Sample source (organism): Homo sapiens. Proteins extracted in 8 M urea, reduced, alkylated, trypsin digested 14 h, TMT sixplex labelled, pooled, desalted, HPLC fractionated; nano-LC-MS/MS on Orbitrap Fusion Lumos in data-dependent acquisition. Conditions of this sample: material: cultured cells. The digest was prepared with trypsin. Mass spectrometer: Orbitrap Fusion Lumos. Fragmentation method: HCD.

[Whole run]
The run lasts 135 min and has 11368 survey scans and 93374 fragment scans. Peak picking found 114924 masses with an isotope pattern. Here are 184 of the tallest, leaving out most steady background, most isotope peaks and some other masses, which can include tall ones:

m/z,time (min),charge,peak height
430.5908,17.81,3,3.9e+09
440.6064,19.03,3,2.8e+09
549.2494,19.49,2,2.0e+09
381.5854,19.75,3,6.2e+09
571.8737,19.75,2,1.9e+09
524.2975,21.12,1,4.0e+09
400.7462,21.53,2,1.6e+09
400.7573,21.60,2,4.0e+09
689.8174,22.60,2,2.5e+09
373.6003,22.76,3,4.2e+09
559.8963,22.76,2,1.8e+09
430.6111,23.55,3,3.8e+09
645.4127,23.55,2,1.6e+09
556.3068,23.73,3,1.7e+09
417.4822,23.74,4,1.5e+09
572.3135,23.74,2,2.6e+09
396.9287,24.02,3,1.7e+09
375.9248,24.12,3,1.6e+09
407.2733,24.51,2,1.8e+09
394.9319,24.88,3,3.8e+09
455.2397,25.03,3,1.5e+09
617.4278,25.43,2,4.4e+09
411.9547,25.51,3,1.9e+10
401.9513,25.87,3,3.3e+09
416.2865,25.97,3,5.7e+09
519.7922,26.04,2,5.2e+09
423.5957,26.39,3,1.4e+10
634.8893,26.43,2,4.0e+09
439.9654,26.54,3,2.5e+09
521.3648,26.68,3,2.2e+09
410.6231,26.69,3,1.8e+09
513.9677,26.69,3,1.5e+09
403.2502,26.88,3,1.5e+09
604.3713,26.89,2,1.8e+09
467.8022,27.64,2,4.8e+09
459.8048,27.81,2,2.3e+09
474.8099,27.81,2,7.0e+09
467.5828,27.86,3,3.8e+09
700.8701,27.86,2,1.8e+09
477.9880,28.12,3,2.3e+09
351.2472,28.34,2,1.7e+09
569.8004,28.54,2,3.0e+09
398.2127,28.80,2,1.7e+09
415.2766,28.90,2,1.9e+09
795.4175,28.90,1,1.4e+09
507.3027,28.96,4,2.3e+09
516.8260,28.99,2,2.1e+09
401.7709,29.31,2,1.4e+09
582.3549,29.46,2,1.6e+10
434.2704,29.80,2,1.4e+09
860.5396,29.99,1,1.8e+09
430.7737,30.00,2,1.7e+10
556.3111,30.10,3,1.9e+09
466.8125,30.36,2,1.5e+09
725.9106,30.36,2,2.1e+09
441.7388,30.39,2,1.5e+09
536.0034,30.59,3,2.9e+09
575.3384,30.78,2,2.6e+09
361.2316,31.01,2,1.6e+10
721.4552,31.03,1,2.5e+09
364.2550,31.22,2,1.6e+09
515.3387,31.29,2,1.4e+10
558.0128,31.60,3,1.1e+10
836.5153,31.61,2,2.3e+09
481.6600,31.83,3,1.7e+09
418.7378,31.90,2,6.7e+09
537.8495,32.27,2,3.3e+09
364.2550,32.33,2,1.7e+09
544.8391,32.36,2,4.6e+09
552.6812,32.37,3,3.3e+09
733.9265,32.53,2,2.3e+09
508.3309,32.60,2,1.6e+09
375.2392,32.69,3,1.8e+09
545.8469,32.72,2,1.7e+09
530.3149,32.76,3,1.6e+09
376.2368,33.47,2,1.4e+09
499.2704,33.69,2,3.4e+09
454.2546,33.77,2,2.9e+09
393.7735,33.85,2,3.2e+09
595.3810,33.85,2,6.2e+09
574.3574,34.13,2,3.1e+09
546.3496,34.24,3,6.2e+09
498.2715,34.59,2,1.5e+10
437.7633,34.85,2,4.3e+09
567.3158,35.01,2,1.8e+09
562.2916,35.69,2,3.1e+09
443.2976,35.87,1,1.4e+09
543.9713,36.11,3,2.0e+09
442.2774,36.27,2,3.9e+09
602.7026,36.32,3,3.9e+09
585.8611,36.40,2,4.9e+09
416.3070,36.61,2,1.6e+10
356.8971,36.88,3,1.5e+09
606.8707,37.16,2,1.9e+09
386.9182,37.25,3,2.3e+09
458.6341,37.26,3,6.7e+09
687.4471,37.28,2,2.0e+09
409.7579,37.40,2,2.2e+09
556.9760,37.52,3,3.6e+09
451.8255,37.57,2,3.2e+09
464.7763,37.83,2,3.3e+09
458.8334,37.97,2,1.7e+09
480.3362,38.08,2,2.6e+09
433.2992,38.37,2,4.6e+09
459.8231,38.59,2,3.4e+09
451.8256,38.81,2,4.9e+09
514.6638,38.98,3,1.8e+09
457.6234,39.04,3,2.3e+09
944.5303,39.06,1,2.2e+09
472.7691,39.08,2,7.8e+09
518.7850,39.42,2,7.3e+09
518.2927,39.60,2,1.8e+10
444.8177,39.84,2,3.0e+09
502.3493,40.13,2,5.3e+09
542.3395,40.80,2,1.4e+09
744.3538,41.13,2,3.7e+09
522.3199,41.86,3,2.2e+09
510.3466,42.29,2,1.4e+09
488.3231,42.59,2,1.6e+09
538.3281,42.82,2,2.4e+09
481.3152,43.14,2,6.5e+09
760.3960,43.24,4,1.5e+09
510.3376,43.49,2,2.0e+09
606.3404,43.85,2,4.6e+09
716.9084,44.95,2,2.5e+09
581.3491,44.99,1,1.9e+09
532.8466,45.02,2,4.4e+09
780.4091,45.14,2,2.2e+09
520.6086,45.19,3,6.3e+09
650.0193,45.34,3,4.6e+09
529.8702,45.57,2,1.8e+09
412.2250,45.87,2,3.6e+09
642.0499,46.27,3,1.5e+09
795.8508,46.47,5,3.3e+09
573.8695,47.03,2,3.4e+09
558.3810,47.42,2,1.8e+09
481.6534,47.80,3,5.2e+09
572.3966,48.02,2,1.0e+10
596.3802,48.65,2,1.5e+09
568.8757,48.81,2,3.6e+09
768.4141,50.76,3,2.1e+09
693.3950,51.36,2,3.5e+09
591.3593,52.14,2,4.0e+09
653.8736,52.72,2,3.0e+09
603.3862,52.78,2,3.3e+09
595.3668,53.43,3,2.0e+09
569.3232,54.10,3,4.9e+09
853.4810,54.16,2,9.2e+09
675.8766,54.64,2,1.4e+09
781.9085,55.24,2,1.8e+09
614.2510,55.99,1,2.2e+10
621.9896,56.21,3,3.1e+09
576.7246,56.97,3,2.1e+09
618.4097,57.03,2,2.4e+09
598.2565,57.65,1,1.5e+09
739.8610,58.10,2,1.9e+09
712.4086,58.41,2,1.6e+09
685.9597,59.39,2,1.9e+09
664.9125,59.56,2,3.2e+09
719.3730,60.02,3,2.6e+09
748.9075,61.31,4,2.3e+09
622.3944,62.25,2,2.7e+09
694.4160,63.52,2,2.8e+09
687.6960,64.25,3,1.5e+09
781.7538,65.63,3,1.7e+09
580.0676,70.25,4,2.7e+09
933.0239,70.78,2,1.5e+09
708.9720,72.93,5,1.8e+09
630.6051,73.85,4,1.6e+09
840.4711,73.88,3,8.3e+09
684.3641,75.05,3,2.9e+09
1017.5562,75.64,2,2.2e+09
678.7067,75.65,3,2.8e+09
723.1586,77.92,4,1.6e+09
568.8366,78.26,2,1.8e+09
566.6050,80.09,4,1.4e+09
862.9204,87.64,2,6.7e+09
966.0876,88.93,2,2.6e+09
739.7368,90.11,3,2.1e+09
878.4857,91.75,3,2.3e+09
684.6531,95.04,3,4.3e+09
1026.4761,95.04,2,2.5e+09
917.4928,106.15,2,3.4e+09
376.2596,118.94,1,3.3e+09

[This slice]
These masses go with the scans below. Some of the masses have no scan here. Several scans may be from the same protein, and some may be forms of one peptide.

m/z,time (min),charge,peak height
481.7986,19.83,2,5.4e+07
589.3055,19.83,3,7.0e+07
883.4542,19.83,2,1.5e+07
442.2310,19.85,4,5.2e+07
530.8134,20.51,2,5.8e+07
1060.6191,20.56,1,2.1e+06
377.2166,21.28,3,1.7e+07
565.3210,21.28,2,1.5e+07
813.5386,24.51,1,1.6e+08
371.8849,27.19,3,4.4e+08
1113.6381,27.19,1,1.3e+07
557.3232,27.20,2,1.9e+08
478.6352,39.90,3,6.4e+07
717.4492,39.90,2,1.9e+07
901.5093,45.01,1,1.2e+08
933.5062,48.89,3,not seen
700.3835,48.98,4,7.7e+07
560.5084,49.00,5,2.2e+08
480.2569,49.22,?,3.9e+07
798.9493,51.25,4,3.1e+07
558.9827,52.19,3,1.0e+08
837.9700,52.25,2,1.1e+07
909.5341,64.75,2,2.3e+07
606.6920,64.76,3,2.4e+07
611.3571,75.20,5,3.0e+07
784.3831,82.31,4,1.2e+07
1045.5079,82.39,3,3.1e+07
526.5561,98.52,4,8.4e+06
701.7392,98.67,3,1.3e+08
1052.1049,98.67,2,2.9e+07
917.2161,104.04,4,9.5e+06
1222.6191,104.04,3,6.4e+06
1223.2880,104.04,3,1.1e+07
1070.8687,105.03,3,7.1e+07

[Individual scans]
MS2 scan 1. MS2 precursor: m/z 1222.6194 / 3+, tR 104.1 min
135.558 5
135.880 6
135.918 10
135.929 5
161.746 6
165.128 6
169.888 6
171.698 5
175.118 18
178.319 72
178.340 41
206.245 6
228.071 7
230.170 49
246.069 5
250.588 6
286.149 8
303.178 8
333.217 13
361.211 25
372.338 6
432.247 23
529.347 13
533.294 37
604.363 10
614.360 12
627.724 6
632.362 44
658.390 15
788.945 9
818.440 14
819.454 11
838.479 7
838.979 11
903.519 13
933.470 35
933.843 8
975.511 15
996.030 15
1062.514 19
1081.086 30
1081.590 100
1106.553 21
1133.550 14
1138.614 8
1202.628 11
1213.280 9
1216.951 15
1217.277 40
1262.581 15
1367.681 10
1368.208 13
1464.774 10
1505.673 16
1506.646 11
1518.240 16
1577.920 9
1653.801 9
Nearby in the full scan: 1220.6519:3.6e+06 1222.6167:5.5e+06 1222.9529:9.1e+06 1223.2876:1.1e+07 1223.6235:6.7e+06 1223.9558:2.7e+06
Peak labels: 175.118 is y1 | 230.170 is tag ion | 286.149 is y2-NH3 | 303.178 is y2 | 333.217 is a1 | 361.211 is b1 | 432.247 is b2 | 529.347 is y4 | 533.294 is b3 | 604.363 is a4 | 614.360 is b4-H2O | 632.362 is b4 | 658.390 is y5 | 788.945 is y11++ | 818.440 is b5 | 838.479 is y12++ | 838.979 is y12++ M+1 | 933.470 is b6 | 975.511 is y8 | 996.030 is y15++ | 1062.514 is b7 | 1081.086 is y17++ | 1106.553 is y9 | 1133.550 is b8 | 1138.614 is y18++ | 1202.628 is y19++ | 1216.951 is prec-NH3+++ | 1217.277 is prec-NH3+++ M+1 | 1262.581 is b9 | 1505.673 is b11
Call: (tmt)-MATVWDEAEQDGIGEEVLK(tmt)MSTEEIIQR
P(correct): 0.99

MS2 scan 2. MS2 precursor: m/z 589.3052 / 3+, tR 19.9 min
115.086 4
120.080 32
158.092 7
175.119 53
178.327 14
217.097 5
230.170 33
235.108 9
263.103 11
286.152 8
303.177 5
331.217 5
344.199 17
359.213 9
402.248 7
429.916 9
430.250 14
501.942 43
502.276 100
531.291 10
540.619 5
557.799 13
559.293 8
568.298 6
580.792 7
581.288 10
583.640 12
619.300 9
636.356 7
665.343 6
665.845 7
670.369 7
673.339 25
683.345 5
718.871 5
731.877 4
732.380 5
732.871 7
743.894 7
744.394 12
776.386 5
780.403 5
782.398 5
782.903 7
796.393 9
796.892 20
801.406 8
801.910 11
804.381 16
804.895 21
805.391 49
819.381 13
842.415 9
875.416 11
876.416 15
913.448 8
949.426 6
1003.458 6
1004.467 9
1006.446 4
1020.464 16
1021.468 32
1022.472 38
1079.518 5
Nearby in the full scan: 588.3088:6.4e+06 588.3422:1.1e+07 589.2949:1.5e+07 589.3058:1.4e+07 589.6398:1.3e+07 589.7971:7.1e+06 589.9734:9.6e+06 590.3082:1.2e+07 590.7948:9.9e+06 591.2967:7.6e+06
Peak labels: 120.080 is imm F | 158.092 is y1-NH3 | 175.119 is y1 | 230.170 is tag ion | 235.108 is a2 | 263.103 is b2 | 286.152 is y2-NH3 | 303.177 is y2 | 344.199 is y5++ | 402.248 is y3 | 501.942 is y11+++ | 531.291 is y4 | 583.640 is prec-NH3+++ | 670.369 is y5-NH3 | 732.380 is b11++ | 743.894 is y11-NH3++ | 796.393 is b12++ | 801.406 is y12-NH3++ | 801.910 is y12-NH3++ M+1 | 842.415 is y7-NH3 | 913.448 is y8-NH3 | 1079.518 is b8
Call: FDSEK(tmt)AGDREVQR
P(correct): 0.99

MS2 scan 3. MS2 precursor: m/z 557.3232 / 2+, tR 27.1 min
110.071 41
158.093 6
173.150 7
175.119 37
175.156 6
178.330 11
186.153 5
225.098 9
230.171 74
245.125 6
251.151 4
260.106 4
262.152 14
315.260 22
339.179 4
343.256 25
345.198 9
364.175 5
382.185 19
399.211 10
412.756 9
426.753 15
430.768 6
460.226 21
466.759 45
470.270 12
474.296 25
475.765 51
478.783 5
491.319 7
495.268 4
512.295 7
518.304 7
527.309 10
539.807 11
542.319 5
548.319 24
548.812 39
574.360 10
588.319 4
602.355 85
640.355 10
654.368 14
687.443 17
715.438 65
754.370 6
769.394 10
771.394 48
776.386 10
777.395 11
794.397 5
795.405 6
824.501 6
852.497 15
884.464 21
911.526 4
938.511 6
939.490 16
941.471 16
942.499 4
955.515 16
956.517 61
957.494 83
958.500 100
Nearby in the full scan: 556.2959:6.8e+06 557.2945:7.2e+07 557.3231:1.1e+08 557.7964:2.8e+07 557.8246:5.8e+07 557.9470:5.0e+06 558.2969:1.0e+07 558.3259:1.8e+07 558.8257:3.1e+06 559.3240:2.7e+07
Peak labels: 110.071 is imm H | 158.093 is y1-NH3 | 175.119 is y1 | 225.098 is int(HS) | 230.171 is tag ion | 245.125 is y2-NH3 | 251.151 is int(IH) | 260.106 is int(MQ) | 262.152 is y2 | 315.260 is a1 | 343.256 is b1 | 382.185 is y3-NH3 | 399.211 is y3 | 426.753 is b5++ | 470.270 is b6++ | 474.296 is b2 | 495.268 is y4-NH3 | 512.295 is y4 | 548.319 is prec-H2O++ | 548.812 is prec-NH3++ | 574.360 is a3 | 602.355 is b3 | 640.355 is y5 | 687.443 is a4 | 715.438 is b4 | 754.370 is y6-NH3 | 771.394 is y6 | 824.501 is a5 | 852.497 is b5
Call: (tmt)-IMQIHSR
P(correct): 0.99

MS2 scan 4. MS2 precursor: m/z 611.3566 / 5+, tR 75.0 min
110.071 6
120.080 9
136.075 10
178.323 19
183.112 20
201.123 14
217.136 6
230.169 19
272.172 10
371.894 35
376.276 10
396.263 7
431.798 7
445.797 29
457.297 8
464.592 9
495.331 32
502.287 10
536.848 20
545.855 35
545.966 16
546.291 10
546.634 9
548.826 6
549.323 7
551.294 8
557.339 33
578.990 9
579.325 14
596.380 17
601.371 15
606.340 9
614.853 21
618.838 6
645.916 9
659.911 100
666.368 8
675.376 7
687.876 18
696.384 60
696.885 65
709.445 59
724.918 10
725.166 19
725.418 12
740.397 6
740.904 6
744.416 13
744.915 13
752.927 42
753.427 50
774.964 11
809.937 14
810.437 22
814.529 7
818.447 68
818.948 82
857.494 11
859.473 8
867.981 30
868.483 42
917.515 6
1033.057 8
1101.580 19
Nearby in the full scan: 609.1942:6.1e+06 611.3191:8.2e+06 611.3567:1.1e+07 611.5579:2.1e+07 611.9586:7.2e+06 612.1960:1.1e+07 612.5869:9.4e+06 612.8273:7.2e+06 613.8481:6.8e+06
Peak labels: 120.080 is imm F | 136.075 is imm Y | 183.112 is int(VT-H2O) | 201.123 is int(VT) | 230.169 is tag ion | 272.172 is y2 | 371.894 is y7+++ | 396.263 is b3++ | 445.797 is b4++ | 457.297 is y5++ | 464.592 is y9+++ | 495.331 is b5++ | 502.287 is y10+++ | 536.848 is b6-H2O++ | 545.855 is b6++ | 545.966 is y11+++ | 548.826 is y7-NH3++ | 549.323 is y7-NH3++ M+1 | 557.339 is y7++ | 578.990 is y12+++ | 579.325 is y12+++ M+1 | 601.371 is b7-H2O++ | 606.340 is y8-NH3++ | 614.853 is y8++ | 659.911 is b8++ | 687.876 is y9-NH3++ | 696.384 is y9++ | 696.885 is y9++ M+1 | 709.445 is b9++ | 744.416 is y10-NH3++ | 744.915 is y10-NH3++ M+1 | 752.927 is y10++ | 753.427 is y10++ M+1 | 774.964 is b10++ | 809.937 is y11-NH3++ | 810.437 is y11-NH3++ M+1 | 818.447 is y11++ | 818.948 is y11++ M+1 | 859.473 is y12-NH3++ | 867.981 is y12++ | 868.483 is y12++ M+1 | 917.515 is y13++
Call: (tmt)-K(tmt)FGVVTEVVMIYDAEK(tmt)QRPR
P(correct): 0.99

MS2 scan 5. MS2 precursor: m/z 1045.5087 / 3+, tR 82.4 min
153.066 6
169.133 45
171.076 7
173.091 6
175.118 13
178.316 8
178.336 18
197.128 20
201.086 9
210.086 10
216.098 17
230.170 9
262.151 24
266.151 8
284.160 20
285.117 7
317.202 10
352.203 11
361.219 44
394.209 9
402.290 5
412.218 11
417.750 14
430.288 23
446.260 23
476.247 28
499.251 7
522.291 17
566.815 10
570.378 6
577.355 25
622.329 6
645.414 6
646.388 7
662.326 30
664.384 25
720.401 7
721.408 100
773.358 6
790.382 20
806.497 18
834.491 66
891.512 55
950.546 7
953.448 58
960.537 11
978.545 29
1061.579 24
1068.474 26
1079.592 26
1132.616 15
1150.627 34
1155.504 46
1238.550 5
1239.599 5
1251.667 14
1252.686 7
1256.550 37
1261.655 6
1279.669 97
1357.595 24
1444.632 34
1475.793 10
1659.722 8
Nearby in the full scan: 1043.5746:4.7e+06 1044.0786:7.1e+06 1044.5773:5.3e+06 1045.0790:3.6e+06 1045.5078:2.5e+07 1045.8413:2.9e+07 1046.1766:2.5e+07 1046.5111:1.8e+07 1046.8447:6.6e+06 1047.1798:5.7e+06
Peak labels: 169.133 is int(PV-CO) | 173.091 is int(TA) | 175.118 is y1 | 197.128 is int(PV) | 201.086 is int(AE) | 216.098 is int(SQ) | 230.170 is tag ion | 262.151 is y2 | 266.151 is int(PVS-H2O) | 284.160 is int(PVS) | 317.202 is b1 | 361.219 is y3 | 402.290 is a2 | 412.218 is int(PVSQ) | 430.288 is b2 | 476.247 is y4 | 499.251 is int(PVSQS) | 577.355 is b3 | 662.326 is y5 | 664.384 is b4 | 721.408 is b5 | 773.358 is y6-NH3 | 790.382 is y6 | 806.497 is a6 | 834.491 is b6 | 891.512 is b7 | 950.546 is a8 | 953.448 is y7 | 960.537 is b8-H2O | 978.545 is b8 | 1061.579 is b9-H2O | 1068.474 is y8 | 1079.592 is b9 | 1132.616 is b10-H2O | 1150.627 is b10 | 1155.504 is y9 | 1238.550 is y10-H2O | 1256.550 is y10 | 1261.655 is b11-H2O | 1279.669 is b11 | 1357.595 is y11 | 1444.632 is y12 | 1475.793 is b13 | 1659.722 is y14
Call: (tmt)-SIFSGIGSTAEPVSQSTTSDYQWDVSR
P(correct): 0.99

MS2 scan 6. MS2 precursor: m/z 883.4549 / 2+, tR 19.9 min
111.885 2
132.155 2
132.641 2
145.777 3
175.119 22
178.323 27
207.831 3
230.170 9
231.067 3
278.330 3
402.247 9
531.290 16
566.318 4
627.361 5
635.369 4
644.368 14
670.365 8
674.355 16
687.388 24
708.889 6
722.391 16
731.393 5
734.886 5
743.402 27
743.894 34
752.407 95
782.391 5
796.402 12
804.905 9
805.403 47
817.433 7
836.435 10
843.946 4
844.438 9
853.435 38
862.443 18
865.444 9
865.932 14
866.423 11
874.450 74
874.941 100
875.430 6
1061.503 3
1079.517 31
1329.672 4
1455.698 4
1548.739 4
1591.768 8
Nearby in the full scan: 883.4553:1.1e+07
The same neutral mass as scan 2, in a different charge state and at about the same time. Recurring here: scan 2's b8, b12++, y1, y3 and y4.
Peak labels: 175.119 is y1 | 230.170 is tag ion | 402.247 is y3 | 531.290 is y4 | 635.369 is y9-H2O++ | 644.368 is y9++ | 670.365 is y5-NH3 | 687.388 is y5 | 708.889 is y10++ | 743.402 is y11-H2O++ | 743.894 is y11-NH3++ | 752.407 is y11++ | 796.402 is b12++ | 836.435 is b5 | 874.450 is prec-H2O++ | 874.941 is prec-NH3++ | 1061.503 is b8-H2O | 1079.517 is b8 | 1591.768 is b12
Call: FDSEK(tmt)AGDREVQR
P(correct): 0.99

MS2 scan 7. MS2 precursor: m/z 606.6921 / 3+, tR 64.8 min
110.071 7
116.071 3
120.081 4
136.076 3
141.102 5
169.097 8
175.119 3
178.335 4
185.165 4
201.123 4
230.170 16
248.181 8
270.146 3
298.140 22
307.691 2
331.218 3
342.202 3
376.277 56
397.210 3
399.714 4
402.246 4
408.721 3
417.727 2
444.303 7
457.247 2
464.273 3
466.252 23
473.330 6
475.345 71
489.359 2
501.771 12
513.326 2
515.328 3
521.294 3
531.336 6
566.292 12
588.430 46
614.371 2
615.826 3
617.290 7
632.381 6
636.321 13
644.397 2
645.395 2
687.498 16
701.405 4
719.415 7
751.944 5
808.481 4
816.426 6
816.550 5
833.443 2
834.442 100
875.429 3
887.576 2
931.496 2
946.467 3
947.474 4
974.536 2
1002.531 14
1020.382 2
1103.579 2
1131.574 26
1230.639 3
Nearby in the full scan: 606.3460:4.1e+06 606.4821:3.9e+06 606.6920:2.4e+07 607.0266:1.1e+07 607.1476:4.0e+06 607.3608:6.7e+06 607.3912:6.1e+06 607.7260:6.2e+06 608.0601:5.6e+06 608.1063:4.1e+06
Peak labels: 141.102 is int(PA-CO) | 169.097 is int(PA) | 201.123 is int(IS) | 230.170 is tag ion | 298.140 is int(PAE) | 331.218 is b1 | 342.202 is int(EVL) | 376.277 is y1 | 397.210 is int(PAEV) | 444.303 is b2 | 475.345 is y2 | 513.326 is b3-H2O | 531.336 is b3 | 588.430 is y3 | 614.371 is b4-H2O | 632.381 is b4 | 687.498 is y4 | 701.405 is b5-H2O | 719.415 is b5 | 816.426 is b6-H2O | 834.442 is b6 | 887.576 is y6 | 931.496 is b7 | 974.536 is a8 | 1002.531 is b8 | 1103.579 is a9 | 1131.574 is b9 | 1230.639 is b10
Call: (tmt)-TISTSDPAEVLVK(tmt)
P(correct): 0.99

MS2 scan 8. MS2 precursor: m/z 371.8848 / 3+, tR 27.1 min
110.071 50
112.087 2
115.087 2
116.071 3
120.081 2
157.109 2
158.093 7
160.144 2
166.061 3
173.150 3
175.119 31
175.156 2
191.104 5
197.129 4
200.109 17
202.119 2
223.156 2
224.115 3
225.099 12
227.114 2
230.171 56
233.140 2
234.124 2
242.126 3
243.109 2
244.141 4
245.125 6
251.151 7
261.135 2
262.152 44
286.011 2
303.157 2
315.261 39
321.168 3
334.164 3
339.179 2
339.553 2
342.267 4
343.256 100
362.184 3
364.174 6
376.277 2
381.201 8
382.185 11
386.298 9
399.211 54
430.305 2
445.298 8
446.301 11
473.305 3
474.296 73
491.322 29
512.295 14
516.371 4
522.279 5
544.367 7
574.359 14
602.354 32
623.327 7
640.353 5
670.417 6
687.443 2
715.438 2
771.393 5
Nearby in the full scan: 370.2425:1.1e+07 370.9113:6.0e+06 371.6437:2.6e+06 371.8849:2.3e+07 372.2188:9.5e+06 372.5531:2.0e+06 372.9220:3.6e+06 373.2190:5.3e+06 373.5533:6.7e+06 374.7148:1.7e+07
The same neutral mass as scan 3, in a different charge state and at about the same time. Recurring here: that scan's b3, b4, y1, y2, y3, y4, y5 and y6.
Peak labels: 110.071 is imm H | 112.087 is imm R-NH3 | 157.109 is y1-H2O | 158.093 is y1-NH3 | 175.119 is y1 | 191.104 is y3-H2O++ | 200.109 is y3++ | 223.156 is int(IH-CO) | 225.099 is int(HS) | 230.171 is tag ion | 244.141 is y2-H2O | 245.125 is y2-NH3 | 251.151 is int(IH) | 262.152 is y2 | 315.261 is a1 | 343.256 is b1 | 381.201 is y3-H2O | 382.185 is y3-NH3 | 399.211 is y3 | 446.301 is a2 | 474.296 is b2 | 512.295 is y4 | 574.359 is a3 | 602.354 is b3 | 623.327 is y5-NH3 | 640.353 is y5 | 687.443 is a4 | 715.438 is b4 | 771.393 is y6
Call: (tmt)-IMQIHSR
P(correct): 0.99

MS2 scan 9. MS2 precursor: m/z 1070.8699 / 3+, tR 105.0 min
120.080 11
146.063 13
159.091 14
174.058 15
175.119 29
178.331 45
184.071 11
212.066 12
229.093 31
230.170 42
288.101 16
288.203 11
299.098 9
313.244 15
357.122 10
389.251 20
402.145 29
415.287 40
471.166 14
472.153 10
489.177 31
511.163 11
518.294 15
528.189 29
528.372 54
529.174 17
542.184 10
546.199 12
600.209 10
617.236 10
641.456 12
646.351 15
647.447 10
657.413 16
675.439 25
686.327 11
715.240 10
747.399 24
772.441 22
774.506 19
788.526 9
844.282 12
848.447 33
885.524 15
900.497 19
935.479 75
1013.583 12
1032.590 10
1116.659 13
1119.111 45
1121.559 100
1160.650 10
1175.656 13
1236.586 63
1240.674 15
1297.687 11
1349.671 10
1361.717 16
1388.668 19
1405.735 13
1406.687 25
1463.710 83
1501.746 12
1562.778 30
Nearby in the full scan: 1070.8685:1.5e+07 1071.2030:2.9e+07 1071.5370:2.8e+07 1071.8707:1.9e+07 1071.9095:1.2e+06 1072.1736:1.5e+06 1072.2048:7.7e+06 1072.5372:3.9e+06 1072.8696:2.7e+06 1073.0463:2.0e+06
Peak labels: 120.080 is imm F | 146.063 is a1 | 159.091 is imm W | 174.058 is b1 | 175.119 is y1 | 229.093 is int(NN) | 230.170 is tag ion | 288.101 is b2 | 288.203 is y2 | 389.251 is y3 | 402.145 is b3 | 415.287 is int(GK(tmt)) | 471.166 is b4-H2O | 472.153 is b4-NH3 | 489.177 is b4 | 518.294 is y4 | 528.189 is b5-H2O | 528.372 is int(IGK(tmt)) | 529.174 is b5-NH3 | 546.199 is b5 | 600.209 is b6-NH3 | 617.236 is b6 | 641.456 is int(IGK(tmt)L) | 646.351 is y5 | 657.413 is int(EIGK(tmt)) | 675.439 is int(GK(tmt)LF) | 686.327 is b11-NH3++ | 715.240 is b7-NH3 | 747.399 is y6 | 844.282 is b8-NH3 | 848.447 is y7 | 935.479 is y8 | 1119.111 is y18++ | 1121.559 is y9 | 1175.656 is y19++ | 1236.586 is y10 | 1297.687 is y21++ | 1349.671 is y11 | 1361.717 is y23++ | 1388.668 is b11 | 1406.687 is y12 | 1463.710 is y13 | 1501.746 is b12 | 1562.778 is y14
Call: (ac)-MNNSGADEIGK(tmt)LFVGGLDWSTTQETLR
P(correct): 0.99

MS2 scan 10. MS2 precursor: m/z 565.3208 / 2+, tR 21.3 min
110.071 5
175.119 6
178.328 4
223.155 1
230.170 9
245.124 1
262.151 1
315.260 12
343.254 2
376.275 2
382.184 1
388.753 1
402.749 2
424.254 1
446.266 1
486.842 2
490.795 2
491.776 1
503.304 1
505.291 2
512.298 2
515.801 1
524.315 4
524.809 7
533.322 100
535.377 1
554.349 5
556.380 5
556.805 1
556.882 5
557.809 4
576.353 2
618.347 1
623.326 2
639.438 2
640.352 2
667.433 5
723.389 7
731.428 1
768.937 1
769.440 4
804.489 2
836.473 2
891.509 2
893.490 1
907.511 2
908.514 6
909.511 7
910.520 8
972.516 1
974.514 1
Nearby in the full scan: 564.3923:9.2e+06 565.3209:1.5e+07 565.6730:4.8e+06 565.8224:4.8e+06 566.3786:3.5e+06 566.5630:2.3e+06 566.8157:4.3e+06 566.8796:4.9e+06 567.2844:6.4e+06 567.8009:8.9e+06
Relative to scan 8, the neutral mass is about 15.99 Da heavier. The peaks in common include that scan's b1, y1, y2, y4 and y5. Shifted by that mass: that scan's b3 to 618.347, b4 to 731.428.
Peak labels: 110.071 is imm H | 175.119 is y1 | 230.170 is tag ion | 245.124 is y2-NH3 | 262.151 is y2 | 315.260 is a1 | 343.254 is b1 | 382.184 is y3-NH3 | 512.298 is y4 | 533.322 is prec-CH4SO++ | 554.349 is b3-CH4SO | 556.805 is prec-NH3++ | 618.347 is b3 | 623.326 is y5-NH3 | 640.352 is y5 | 667.433 is b4-CH4SO | 723.389 is y6-CH4SO | 731.428 is b4 | 804.489 is b5-CH4SO
Call: (tmt)-IM(ox)QIHSR
P(correct): 0.99

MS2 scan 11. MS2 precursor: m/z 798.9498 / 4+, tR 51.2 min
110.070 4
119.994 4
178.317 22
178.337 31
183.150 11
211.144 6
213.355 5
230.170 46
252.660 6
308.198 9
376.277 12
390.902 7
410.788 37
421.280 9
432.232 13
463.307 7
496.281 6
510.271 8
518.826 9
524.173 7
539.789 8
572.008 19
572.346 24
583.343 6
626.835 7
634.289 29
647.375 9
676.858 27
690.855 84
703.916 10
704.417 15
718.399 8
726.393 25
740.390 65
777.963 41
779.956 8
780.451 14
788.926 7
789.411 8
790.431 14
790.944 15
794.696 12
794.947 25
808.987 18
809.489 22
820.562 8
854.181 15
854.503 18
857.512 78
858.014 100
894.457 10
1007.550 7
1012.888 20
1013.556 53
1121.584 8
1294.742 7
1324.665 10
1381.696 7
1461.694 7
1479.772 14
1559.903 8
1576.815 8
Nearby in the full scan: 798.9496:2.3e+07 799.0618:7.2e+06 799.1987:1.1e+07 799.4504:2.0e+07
Peak labels: 183.150 is int(PI-CO) | 211.144 is int(PI) | 230.170 is tag ion | 308.198 is int(PPI) | 376.277 is y1 | 410.788 is y3++ | 421.280 is int(PPIL) | 432.232 is b2 | 463.307 is y2 | 496.281 is b5++ | 518.826 is y5++ | 539.789 is b6++ | 572.008 is y11+++ | 572.346 is y11+++ M+1 | 583.343 is y6++ | 626.835 is b8++ | 634.289 is b4 | 647.375 is y7++ | 690.855 is b9++ | 703.916 is y8++ | 704.417 is y8++ M+1 | 740.390 is b10++ | 788.926 is b11++ | 794.696 is prec-NH3++++ | 794.947 is prec-NH3++++ M+1 | 808.987 is y10++ | 809.489 is y10++ M+1 | 820.562 is y3 | 857.512 is y11++ | 858.014 is y11++ M+1 | 1479.772 is b10 | 1576.815 is b11
Call: (tmt)-SDSDK(tmt)SSSQVPPILQETDK(tmt)SK(tmt)
P(correct): 0.99

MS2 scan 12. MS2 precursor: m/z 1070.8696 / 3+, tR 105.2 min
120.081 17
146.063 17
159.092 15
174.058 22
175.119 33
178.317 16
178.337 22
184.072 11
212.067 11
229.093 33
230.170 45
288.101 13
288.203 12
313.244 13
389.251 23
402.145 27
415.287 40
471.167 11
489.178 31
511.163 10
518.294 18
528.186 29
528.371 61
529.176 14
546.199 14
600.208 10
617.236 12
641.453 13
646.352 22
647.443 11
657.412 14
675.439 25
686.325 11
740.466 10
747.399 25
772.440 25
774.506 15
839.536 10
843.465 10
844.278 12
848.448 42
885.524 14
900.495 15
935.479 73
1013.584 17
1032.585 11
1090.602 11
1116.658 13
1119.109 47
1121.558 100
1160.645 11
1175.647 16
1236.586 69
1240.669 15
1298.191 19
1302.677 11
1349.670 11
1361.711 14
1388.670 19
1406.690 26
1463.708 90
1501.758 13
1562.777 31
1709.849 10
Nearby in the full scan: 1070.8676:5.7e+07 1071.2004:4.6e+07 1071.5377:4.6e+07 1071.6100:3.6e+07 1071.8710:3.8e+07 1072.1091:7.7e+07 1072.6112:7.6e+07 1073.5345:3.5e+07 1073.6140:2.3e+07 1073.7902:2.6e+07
Same precursor as scan 9 and at about the same time. The peaks in common include that scan's y10, y11, y12, y13, y14, y18++, y19++ and y23++.
Peak labels: 120.081 is imm F | 146.063 is a1 | 159.092 is imm W | 174.058 is b1 | 175.119 is y1 | 229.093 is int(NN) | 230.170 is tag ion | 288.101 is b2 | 288.203 is y2 | 389.251 is y3 | 402.145 is b3 | 415.287 is int(GK(tmt)) | 471.167 is b4-H2O | 489.178 is b4 | 518.294 is y4 | 528.186 is b5-H2O | 528.371 is int(IGK(tmt)) | 529.176 is b5-NH3 | 546.199 is b5 | 600.208 is b6-NH3 | 617.236 is b6 | 641.453 is int(IGK(tmt)L) | 646.352 is y5 | 657.412 is int(EIGK(tmt)) | 675.439 is int(GK(tmt)LF) | 686.325 is b11-NH3++ | 747.399 is y6 | 844.278 is b8-NH3 | 848.448 is y7 | 935.479 is y8 | 1090.602 is y17++ | 1119.109 is y18++ | 1121.558 is y9 | 1175.647 is y19++ | 1236.586 is y10 | 1349.670 is y11 | 1361.711 is y23++ | 1388.670 is b11 | 1406.690 is y12 | 1463.708 is y13 | 1501.758 is b12 | 1562.777 is y14 | 1709.849 is y15
Call: (ac)-MNNSGADEIGK(tmt)LFVGGLDWSTTQETLR
P(correct): 0.99

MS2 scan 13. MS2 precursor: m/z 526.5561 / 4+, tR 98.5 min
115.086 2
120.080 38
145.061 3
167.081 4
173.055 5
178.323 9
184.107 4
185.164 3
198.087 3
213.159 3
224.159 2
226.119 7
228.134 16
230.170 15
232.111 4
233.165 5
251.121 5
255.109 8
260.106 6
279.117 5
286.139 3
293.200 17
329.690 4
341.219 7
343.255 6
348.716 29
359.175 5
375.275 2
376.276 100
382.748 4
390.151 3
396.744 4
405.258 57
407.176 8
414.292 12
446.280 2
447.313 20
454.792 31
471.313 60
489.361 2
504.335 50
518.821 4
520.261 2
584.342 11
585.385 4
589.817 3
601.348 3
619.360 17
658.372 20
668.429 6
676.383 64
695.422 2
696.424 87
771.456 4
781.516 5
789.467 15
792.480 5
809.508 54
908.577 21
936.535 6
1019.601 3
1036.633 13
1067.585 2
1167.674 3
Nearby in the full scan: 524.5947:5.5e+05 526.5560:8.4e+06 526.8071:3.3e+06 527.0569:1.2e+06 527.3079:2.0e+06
Peak labels: 120.080 is imm F | 145.061 is int(GD-CO) | 173.055 is int(GD) | 185.164 is int(LV-CO) | 213.159 is int(LV) | 224.159 is y2++ | 226.119 is int(PQ) | 228.134 is int(VQ) | 230.170 is tag ion | 232.111 is int(QM-CO) | 251.121 is int(MF-CO) | 260.106 is int(QM) | 279.117 is int(MF) | 286.139 is int(IGD) | 329.690 is y5-H2O++ | 341.219 is int(QLV) | 343.255 is b1 | 359.175 is int(VQM) | 376.276 is y1 | 407.176 is int(QMF) | 414.292 is b2 | 447.313 is y2 | 471.313 is b3 | 504.335 is y3 | 520.261 is int(QMFI) | 601.348 is y4-H2O | 619.360 is y4 | 658.372 is y5-H2O | 668.429 is a5 | 676.383 is y5 | 696.424 is b5 | 771.456 is y6-H2O | 781.516 is a6 | 789.467 is y6 | 792.480 is b6-NH3 | 809.508 is b6 | 908.577 is b7 | 936.535 is y7 | 1019.601 is b8-NH3 | 1036.633 is b8 | 1067.585 is y8 | 1167.674 is b9
Call: (tmt)-LAGPQLVQMFIGDGAK(tmt)
P(correct): 0.99

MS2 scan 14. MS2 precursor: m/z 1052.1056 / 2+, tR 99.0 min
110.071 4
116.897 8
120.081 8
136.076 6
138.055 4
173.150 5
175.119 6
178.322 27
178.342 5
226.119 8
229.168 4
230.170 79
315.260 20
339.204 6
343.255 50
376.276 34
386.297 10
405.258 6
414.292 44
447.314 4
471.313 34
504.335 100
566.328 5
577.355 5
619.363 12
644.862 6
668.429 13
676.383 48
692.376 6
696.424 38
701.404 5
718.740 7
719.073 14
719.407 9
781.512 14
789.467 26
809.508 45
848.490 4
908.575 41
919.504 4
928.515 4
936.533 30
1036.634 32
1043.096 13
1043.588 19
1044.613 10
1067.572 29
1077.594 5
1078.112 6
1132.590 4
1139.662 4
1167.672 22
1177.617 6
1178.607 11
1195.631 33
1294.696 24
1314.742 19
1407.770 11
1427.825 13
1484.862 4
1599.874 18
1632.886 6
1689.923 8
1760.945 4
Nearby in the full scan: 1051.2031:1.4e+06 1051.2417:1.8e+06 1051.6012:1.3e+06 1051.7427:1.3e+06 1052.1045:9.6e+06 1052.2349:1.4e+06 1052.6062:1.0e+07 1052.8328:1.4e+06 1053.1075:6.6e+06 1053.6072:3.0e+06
The same neutral mass as scan 13, in a different charge state and at about the same time. Shared peaks include scan 13's y1, y2, y3, y4, y5, y6, y7 and y8.
Peak labels: 120.081 is imm F | 226.119 is int(PQ) | 230.170 is tag ion | 315.260 is a1 | 339.204 is int(PQL) | 343.255 is b1 | 376.276 is y1 | 386.297 is a2 | 414.292 is b2 | 447.314 is y2 | 471.313 is b3 | 504.335 is y3 | 566.328 is int(PQLVQ) | 619.363 is y4 | 668.429 is a5 | 676.383 is y5 | 696.424 is b5 | 781.512 is a6 | 789.467 is y6 | 809.508 is b6 | 908.575 is b7 | 919.504 is y7-NH3 | 936.533 is y7 | 1036.634 is b8 | 1043.096 is prec-H2O++ | 1043.588 is prec-NH3++ | 1067.572 is y8 | 1167.672 is b9 | 1177.617 is y9-H2O | 1178.607 is y9-NH3 | 1195.631 is y9 | 1294.696 is y10 | 1314.742 is b10 | 1407.770 is y11 | 1427.825 is b11 | 1484.862 is b12 | 1599.874 is b13 | 1632.886 is y13 | 1689.923 is y14 | 1760.945 is y15
Call: (tmt)-LAGPQLVQMFIGDGAK(tmt)
P(correct): 0.99

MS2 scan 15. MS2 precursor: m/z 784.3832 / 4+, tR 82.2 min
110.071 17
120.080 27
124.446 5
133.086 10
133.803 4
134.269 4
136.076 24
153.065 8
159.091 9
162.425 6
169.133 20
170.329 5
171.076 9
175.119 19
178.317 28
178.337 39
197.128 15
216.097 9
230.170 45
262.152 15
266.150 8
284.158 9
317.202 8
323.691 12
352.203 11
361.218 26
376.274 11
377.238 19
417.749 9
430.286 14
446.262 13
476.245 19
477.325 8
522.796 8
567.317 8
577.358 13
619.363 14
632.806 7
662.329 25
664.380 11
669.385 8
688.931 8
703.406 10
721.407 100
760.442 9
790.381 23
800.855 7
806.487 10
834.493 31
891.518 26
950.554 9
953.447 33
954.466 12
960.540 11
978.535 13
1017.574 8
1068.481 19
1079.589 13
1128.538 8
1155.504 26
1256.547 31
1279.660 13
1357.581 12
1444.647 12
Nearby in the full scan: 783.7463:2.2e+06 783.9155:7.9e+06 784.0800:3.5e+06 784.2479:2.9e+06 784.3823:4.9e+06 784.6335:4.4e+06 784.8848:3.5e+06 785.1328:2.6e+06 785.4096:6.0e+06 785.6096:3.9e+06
The same neutral mass as scan 5, in a different charge state and at about the same time. Shared peaks include scan 5's y5, y6, y7, y8, y9, y10, y11 and y12.
Peak labels: 120.080 is imm F | 136.076 is imm Y | 159.091 is imm W | 169.133 is int(PV-CO) | 175.119 is y1 | 197.128 is int(PV) | 216.097 is int(SQ) | 230.170 is tag ion | 262.152 is y2 | 266.150 is int(PVS-H2O) | 284.158 is int(PVS) | 317.202 is b1 | 361.218 is y3 | 430.286 is b2 | 476.245 is y4 | 577.358 is b3 | 662.329 is y5 | 664.380 is b4 | 703.406 is b5-H2O | 721.407 is b5 | 790.381 is y6 | 834.493 is b6 | 891.518 is b7 | 950.554 is a8 | 953.447 is y7 | 960.540 is b8-H2O | 978.535 is b8 | 1068.481 is y8 | 1079.589 is b9 | 1155.504 is y9 | 1256.547 is y10 | 1279.660 is b11 | 1357.581 is y11 | 1444.647 is y12
Call: (tmt)-SIFSGIGSTAEPVSQSTTSDYQWDVSR
P(correct): 0.99

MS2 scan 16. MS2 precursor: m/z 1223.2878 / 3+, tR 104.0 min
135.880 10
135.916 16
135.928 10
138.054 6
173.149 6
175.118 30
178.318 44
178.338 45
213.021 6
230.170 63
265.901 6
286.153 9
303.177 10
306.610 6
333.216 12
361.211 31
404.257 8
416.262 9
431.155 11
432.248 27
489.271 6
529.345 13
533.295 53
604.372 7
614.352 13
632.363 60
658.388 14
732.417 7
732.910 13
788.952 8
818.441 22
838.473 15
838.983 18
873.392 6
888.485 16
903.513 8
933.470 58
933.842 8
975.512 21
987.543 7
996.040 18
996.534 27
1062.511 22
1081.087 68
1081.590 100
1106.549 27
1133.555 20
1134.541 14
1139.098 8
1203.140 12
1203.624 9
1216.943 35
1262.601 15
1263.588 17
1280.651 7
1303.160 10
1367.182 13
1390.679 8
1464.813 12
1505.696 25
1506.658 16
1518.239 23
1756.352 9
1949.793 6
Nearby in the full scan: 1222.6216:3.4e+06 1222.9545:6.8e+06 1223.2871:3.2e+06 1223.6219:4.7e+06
Peak labels: 175.118 is y1 | 230.170 is tag ion | 286.153 is y2-NH3 | 303.177 is y2 | 333.216 is a1 | 361.211 is b1 | 404.257 is a2 | 416.262 is y3 | 431.155 is int(WDE) | 432.248 is b2 | 529.345 is y4 | 533.295 is b3 | 604.372 is a4 | 614.352 is b4-H2O | 632.363 is b4 | 658.388 is y5 | 732.417 is y10++ | 788.952 is y11++ | 818.441 is b5 | 838.473 is y12++ | 888.485 is y7 | 933.470 is b6 | 975.512 is y8 | 996.040 is y15++ | 996.534 is y15++ M+1 | 1062.511 is b7 | 1081.087 is y17++ | 1081.590 is y17++ M+1 | 1106.549 is y9 | 1133.555 is b8 | 1216.943 is prec-NH3+++ | 1262.601 is b9 | 1280.651 is b19++ | 1367.182 is y22++ | 1505.696 is b11
Call: (tmt)-MATVWDEAEQDGIGEEVLK(tmt)MSTEEIIQR isolated at M+2
P(correct): 0.98

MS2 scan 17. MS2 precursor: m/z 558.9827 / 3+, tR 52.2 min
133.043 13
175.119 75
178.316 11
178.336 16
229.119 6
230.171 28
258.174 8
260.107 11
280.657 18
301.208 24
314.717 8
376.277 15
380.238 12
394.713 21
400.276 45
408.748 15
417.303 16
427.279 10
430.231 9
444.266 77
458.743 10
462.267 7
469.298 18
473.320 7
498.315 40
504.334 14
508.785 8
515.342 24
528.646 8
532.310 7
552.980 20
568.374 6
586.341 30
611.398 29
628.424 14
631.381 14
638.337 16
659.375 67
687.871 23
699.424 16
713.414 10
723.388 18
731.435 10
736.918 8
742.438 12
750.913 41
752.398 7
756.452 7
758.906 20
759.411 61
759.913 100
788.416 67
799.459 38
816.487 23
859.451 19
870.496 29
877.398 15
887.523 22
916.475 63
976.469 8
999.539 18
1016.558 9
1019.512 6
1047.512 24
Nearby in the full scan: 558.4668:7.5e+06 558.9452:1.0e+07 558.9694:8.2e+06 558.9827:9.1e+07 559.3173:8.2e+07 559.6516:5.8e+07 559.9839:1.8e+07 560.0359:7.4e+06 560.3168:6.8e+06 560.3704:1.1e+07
Peak labels: 133.043 is imm C(cam) | 175.119 is y1 | 229.119 is int(VE) | 230.171 is tag ion | 258.174 is y4++ | 260.107 is int(VC(cam)) | 301.208 is b1 | 314.717 is y5++ | 380.238 is y6++ | 400.276 is b2 | 408.748 is y7++ | 427.279 is y3-NH3 | 444.266 is y8++ | 498.315 is y4-NH3 | 508.785 is y9++ | 515.342 is y4 | 532.310 is a3 | 552.980 is prec-H2O+++ | 611.398 is y5-NH3 | 628.424 is y5 | 631.381 is a4 | 638.337 is y11++ | 659.375 is b4 | 687.871 is y12++ | 742.438 is y6-NH3 | 750.913 is b12++ | 788.416 is b5 | 799.459 is y7-NH3 | 816.487 is y7 | 859.451 is b6 | 870.496 is y8-NH3 | 887.523 is y8 | 916.475 is b7 | 999.539 is y9-NH3 | 1016.558 is y9 | 1047.512 is b8
Call: (tmt)-AVC(cam)VEAGMIALRR
P(correct): 0.99

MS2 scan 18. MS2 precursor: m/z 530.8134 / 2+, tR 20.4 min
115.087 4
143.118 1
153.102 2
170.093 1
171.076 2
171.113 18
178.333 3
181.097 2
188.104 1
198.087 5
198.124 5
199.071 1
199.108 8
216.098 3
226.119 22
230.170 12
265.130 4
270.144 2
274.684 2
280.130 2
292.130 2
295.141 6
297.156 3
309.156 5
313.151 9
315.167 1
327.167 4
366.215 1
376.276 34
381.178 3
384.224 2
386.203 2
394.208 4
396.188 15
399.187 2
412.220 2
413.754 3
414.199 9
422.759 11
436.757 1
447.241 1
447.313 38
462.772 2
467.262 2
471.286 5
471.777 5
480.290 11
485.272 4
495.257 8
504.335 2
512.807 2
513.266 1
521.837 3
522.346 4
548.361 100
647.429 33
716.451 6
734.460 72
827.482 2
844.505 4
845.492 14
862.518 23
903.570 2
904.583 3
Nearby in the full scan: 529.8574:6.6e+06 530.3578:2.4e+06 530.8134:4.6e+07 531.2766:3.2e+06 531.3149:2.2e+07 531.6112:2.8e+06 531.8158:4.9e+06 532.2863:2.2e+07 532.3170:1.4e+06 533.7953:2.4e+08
Peak labels: 171.113 is a2 | 181.097 is b2-H2O | 188.104 is int(QS-CO) | 198.087 is int(QS-H2O) | 198.124 is int(PQ-CO) | 199.108 is b2 | 216.098 is int(QS) | 226.119 is int(PQ) | 230.170 is tag ion | 295.141 is int(PQS-H2O) | 297.156 is int(QSV-H2O) | 309.156 is b3-H2O | 313.151 is int(PQS) | 315.167 is int(QSV) | 327.167 is b3 | 376.276 is y1 | 386.203 is a4 | 396.188 is b4-H2O | 412.220 is int(PQSV) | 414.199 is b4 | 422.759 is y6-H2O++ | 447.313 is y2 | 471.286 is y7-H2O++ | 471.777 is y7-NH3++ | 480.290 is y7++ | 485.272 is a5 | 495.257 is b5-H2O | 513.266 is b5 | 548.361 is y3 | 647.429 is y4 | 716.451 is y5-H2O | 734.460 is y5 | 844.505 is y6-H2O | 845.492 is y6-NH3 | 862.518 is y6
Call: TPQSVTAK(tmt)
P(correct): 0.99

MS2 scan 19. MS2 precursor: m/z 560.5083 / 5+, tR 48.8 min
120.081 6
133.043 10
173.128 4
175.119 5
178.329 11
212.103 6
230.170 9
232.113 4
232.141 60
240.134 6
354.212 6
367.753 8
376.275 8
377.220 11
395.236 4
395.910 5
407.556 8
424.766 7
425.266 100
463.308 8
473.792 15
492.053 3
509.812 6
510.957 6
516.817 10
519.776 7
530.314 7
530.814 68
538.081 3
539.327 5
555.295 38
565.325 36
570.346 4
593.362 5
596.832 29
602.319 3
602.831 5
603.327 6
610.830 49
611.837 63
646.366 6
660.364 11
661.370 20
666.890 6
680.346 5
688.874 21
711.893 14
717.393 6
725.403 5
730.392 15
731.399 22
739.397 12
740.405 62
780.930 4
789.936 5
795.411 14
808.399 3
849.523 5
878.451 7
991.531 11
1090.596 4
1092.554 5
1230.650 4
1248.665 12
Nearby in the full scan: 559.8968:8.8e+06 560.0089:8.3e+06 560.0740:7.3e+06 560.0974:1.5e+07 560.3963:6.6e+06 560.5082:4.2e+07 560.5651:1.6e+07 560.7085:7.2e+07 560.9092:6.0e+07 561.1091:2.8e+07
Peak labels: 120.081 is imm F | 133.043 is imm C(cam) | 175.119 is y1 | 212.103 is int(PN) | 230.170 is tag ion | 232.141 is y2 | 367.753 is b2++ | 425.266 is b3++ | 473.792 is b4++ | 519.776 is y9++ | 530.814 is b5++ | 555.295 is y10++ | 570.346 is int(K(tmt)DP) | 602.319 is b6-NH3++ | 602.831 is y11-H2O++ | 603.327 is y11-NH3++ | 610.830 is b6++ | 611.837 is y11++ | 660.364 is b7++ | 661.370 is y12++ | 680.346 is y6-H2O | 688.874 is b8++ | 711.893 is y13++ | 730.392 is b9-H2O++ | 731.399 is y14-H2O++ | 739.397 is b9++ | 740.405 is y14++ | 780.930 is y15-H2O++ | 789.936 is y15++ | 795.411 is y7 | 849.523 is b3 | 1092.554 is y10-NH3
Call: (tmt)-FK(tmt)DPNC(cam)VGTVLASRPHTLDGR
P(correct): 0.99

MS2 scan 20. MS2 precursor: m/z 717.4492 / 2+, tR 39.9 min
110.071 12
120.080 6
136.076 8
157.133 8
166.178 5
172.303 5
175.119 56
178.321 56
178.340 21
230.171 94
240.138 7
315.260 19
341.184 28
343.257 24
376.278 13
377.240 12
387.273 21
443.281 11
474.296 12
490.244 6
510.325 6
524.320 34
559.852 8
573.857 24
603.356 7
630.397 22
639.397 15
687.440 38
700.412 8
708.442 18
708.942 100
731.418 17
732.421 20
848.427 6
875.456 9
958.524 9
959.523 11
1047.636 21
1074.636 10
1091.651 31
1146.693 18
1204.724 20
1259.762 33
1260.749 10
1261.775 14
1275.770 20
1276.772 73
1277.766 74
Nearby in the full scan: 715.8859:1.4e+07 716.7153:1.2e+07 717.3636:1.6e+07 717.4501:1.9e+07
Peak labels: 175.119 is y1 | 230.171 is tag ion | 315.260 is a1 | 343.257 is b1 | 387.273 is y3 | 474.296 is b2 | 524.320 is b5++ | 573.857 is b6++ | 603.356 is y5 | 630.397 is b7++ | 708.442 is prec-H2O++ | 708.942 is prec-NH3++ | 1047.636 is b5 | 1074.636 is y7-NH3 | 1091.651 is y7 | 1146.693 is b6
Call: (tmt)-IMK(tmt)SEVLR
P(correct): 0.95

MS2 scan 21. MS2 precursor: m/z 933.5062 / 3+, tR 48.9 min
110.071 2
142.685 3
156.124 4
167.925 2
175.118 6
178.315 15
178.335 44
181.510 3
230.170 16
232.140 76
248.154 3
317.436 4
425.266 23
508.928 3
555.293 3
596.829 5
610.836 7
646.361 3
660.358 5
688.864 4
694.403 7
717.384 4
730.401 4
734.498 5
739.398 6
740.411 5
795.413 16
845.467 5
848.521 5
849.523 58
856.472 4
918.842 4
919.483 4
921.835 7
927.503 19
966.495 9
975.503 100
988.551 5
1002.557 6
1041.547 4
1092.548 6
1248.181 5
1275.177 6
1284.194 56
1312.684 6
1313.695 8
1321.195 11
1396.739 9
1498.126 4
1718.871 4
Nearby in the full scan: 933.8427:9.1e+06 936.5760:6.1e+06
Same neutral mass as scan 19, in a different charge state and at about the same time. Shared peaks include scan 19's b7++, b8++, b9++, y1, y2, y7, y10++ and y14++.
Peak labels: 110.071 is imm H | 175.118 is y1 | 230.170 is tag ion | 232.140 is y2 | 425.266 is b3++ | 555.293 is y10++ | 610.836 is b6++ | 660.358 is b7++ | 688.864 is b8++ | 730.401 is b9-H2O++ | 734.498 is b2 | 739.398 is b9++ | 740.411 is y14++ | 795.413 is y7 | 845.467 is b11++ | 849.523 is b3 | 927.503 is prec-H2O+++ | 966.495 is y18-H2O++ | 975.503 is y18++ | 1002.557 is b14++ | 1092.548 is y10-NH3 | 1275.177 is b19-H2O++ | 1284.194 is b19++ | 1312.684 is b20++
Call: (tmt)-FK(tmt)DPNC(cam)VGTVLASRPHTLDGR
P(correct): 0.99

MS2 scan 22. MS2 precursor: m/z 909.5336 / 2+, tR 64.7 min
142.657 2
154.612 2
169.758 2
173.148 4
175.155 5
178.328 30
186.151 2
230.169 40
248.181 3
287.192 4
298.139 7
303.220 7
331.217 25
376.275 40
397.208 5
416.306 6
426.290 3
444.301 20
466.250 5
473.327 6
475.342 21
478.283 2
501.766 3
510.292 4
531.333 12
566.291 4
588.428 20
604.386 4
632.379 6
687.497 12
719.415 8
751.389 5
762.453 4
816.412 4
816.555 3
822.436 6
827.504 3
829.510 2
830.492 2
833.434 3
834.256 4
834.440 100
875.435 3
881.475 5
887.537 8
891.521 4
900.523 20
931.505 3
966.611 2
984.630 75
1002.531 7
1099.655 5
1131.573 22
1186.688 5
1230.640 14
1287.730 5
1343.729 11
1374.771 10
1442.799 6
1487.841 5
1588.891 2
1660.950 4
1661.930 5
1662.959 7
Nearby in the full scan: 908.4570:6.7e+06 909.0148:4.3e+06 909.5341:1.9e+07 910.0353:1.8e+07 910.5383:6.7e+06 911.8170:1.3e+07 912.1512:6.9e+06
The same neutral mass as scan 7, in a different charge state and at about the same time. The peaks in common include that scan's b7, b8, b9, b10, y1, y2, y3 and y4.
Peak labels: 230.169 is tag ion | 298.139 is int(PAE) | 303.220 is a1 | 331.217 is b1 | 376.275 is y1 | 397.208 is int(PAEV) | 416.306 is a2 | 426.290 is b2-H2O | 444.301 is b2 | 475.342 is y2 | 510.292 is int(PAEVL) | 531.333 is b3 | 588.428 is y3 | 604.386 is a4 | 632.379 is b4 | 687.497 is y4 | 719.415 is b5 | 834.440 is b6 | 900.523 is prec-H2O++ | 931.505 is b7 | 966.611 is y7-H2O | 984.630 is y7 | 1002.531 is b8 | 1099.655 is y8 | 1131.573 is b9 | 1186.688 is y9 | 1230.640 is b10 | 1287.730 is y10 | 1343.729 is b11 | 1374.771 is y11 | 1442.799 is b12 | 1487.841 is y12
Call: (tmt)-TISTSDPAEVLVK(tmt)
P(correct): 0.99

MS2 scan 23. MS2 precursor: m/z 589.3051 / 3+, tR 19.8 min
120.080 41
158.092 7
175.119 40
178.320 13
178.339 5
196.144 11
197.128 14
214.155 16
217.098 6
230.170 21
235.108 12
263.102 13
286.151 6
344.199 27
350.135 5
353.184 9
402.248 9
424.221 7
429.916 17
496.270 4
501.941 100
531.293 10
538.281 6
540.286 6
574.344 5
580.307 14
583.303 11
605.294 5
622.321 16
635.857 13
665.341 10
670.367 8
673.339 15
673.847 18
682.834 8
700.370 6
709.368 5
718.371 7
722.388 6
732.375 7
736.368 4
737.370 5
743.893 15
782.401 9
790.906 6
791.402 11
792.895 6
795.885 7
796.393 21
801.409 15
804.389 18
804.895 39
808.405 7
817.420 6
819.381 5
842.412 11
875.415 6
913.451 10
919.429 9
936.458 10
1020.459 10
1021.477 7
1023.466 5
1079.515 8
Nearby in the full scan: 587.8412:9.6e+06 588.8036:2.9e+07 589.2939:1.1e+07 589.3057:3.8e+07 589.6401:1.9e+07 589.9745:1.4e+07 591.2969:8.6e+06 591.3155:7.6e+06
Same precursor as scan 2 and at about the same time. Shared peaks include scan 2's b8, b11++, b12++, y1, y3, y4, y5++ and y11+++.
Peak labels: 120.080 is imm F | 158.092 is y1-NH3 | 175.119 is y1 | 230.170 is tag ion | 235.108 is a2 | 263.102 is b2 | 286.151 is y2-NH3 | 344.199 is y5++ | 350.135 is b3 | 402.248 is y3 | 501.941 is y11+++ | 531.293 is y4 | 540.286 is y12+++ | 574.344 is int(SEK(tmt)) | 583.303 is prec-H2O+++ | 635.857 is y9-NH3++ | 670.367 is y5-NH3 | 682.834 is b10++ | 700.370 is y10-NH3++ | 732.375 is b11++ | 743.893 is y11-NH3++ | 796.393 is b12++ | 801.409 is y12-NH3++ | 842.412 is y7-NH3 | 913.451 is y8-NH3 | 1079.515 is b8
Call: FDSEK(tmt)AGDREVQR
P(correct): 0.99

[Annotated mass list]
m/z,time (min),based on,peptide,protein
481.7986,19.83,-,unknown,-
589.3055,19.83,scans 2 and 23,FDSEK(tmt)AGDREVQR,PSMC3
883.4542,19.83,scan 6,FDSEK(tmt)AGDREVQR,PSMC3
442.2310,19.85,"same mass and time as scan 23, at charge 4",FDSEK(tmt)AGDREVQR,PSMC3
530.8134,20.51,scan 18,TPQSVTAK(tmt),MTDH
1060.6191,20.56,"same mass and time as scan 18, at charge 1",TPQSVTAK(tmt),MTDH
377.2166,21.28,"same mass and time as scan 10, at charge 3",(tmt)-IM(ox)QIHSR,PSMC3
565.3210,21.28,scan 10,(tmt)-IM(ox)QIHSR,PSMC3
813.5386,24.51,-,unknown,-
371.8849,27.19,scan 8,(tmt)-IMQIHSR,PSMC3
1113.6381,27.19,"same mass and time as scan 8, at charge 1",(tmt)-IMQIHSR,PSMC3
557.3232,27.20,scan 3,(tmt)-IMQIHSR,PSMC3
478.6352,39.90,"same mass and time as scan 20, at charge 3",(tmt)-IMK(tmt)SEVLR,PSMC3
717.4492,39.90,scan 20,(tmt)-IMK(tmt)SEVLR,PSMC3
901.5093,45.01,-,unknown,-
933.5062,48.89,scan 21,(tmt)-FK(tmt)DPNC(cam)VGTVLASRPHTLDGR,DAZAP1
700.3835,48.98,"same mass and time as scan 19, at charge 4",(tmt)-FK(tmt)DPNC(cam)VGTVLASRPHTLDGR,DAZAP1
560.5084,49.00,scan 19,(tmt)-FK(tmt)DPNC(cam)VGTVLASRPHTLDGR,DAZAP1
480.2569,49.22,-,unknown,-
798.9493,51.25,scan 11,(tmt)-SDSDK(tmt)SSSQVPPILQETDK(tmt)SK(tmt),MTDH
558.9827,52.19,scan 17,(tmt)-AVC(cam)VEAGMIALRR,PSMC3
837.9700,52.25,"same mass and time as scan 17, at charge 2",(tmt)-AVC(cam)VEAGMIALRR,PSMC3
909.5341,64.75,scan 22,(tmt)-TISTSDPAEVLVK(tmt),MTDH
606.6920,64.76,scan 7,(tmt)-TISTSDPAEVLVK(tmt),MTDH
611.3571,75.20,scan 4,(tmt)-K(tmt)FGVVTEVVMIYDAEK(tmt)QRPR,DAZAP1
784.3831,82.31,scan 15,(tmt)-SIFSGIGSTAEPVSQSTTSDYQWDVSR,MTDH
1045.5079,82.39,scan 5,(tmt)-SIFSGIGSTAEPVSQSTTSDYQWDVSR,MTDH
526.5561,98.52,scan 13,(tmt)-LAGPQLVQMFIGDGAK(tmt),PSMC3
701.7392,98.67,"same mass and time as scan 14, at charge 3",(tmt)-LAGPQLVQMFIGDGAK(tmt),PSMC3
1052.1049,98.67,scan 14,(tmt)-LAGPQLVQMFIGDGAK(tmt),PSMC3
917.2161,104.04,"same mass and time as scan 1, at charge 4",(tmt)-MATVWDEAEQDGIGEEVLK(tmt)MSTEEIIQR,PSMC3
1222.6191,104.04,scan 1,(tmt)-MATVWDEAEQDGIGEEVLK(tmt)MSTEEIIQR,PSMC3
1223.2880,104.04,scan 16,(tmt)-MATVWDEAEQDGIGEEVLK(tmt)MSTEEIIQR isolated at M+2,PSMC3
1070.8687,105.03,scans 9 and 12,(ac)-MNNSGADEIGK(tmt)LFVGGLDWSTTQETLR,DAZAP1

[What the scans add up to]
- Scans 1, 2, 3, 6, 8, 10, 13, 14, 16, 17, 20 and 23: 6 peptides of 26S proteasome regulatory subunit 6A (PSMC3, P17980). These scans cover residues 17-44, 54-61, 251-266, 296-308, 365-371 and 398-410 of its 439 residues.
- Scans 4, 9, 12, 19 and 21: 3 peptides of DAZ-associated protein 1 (DAZAP1, Q96EP5). These scans cover residues 1-27, 58-78 and 135-154 of its 407 residues.
- Scans 5, 7, 11, 15, 18 and 22: 4 peptides of Protein LYRIC (MTDH, Q86UE4). These scans cover residues 143-150, 344-370, 492-504 and 527-547 of its 582 residues.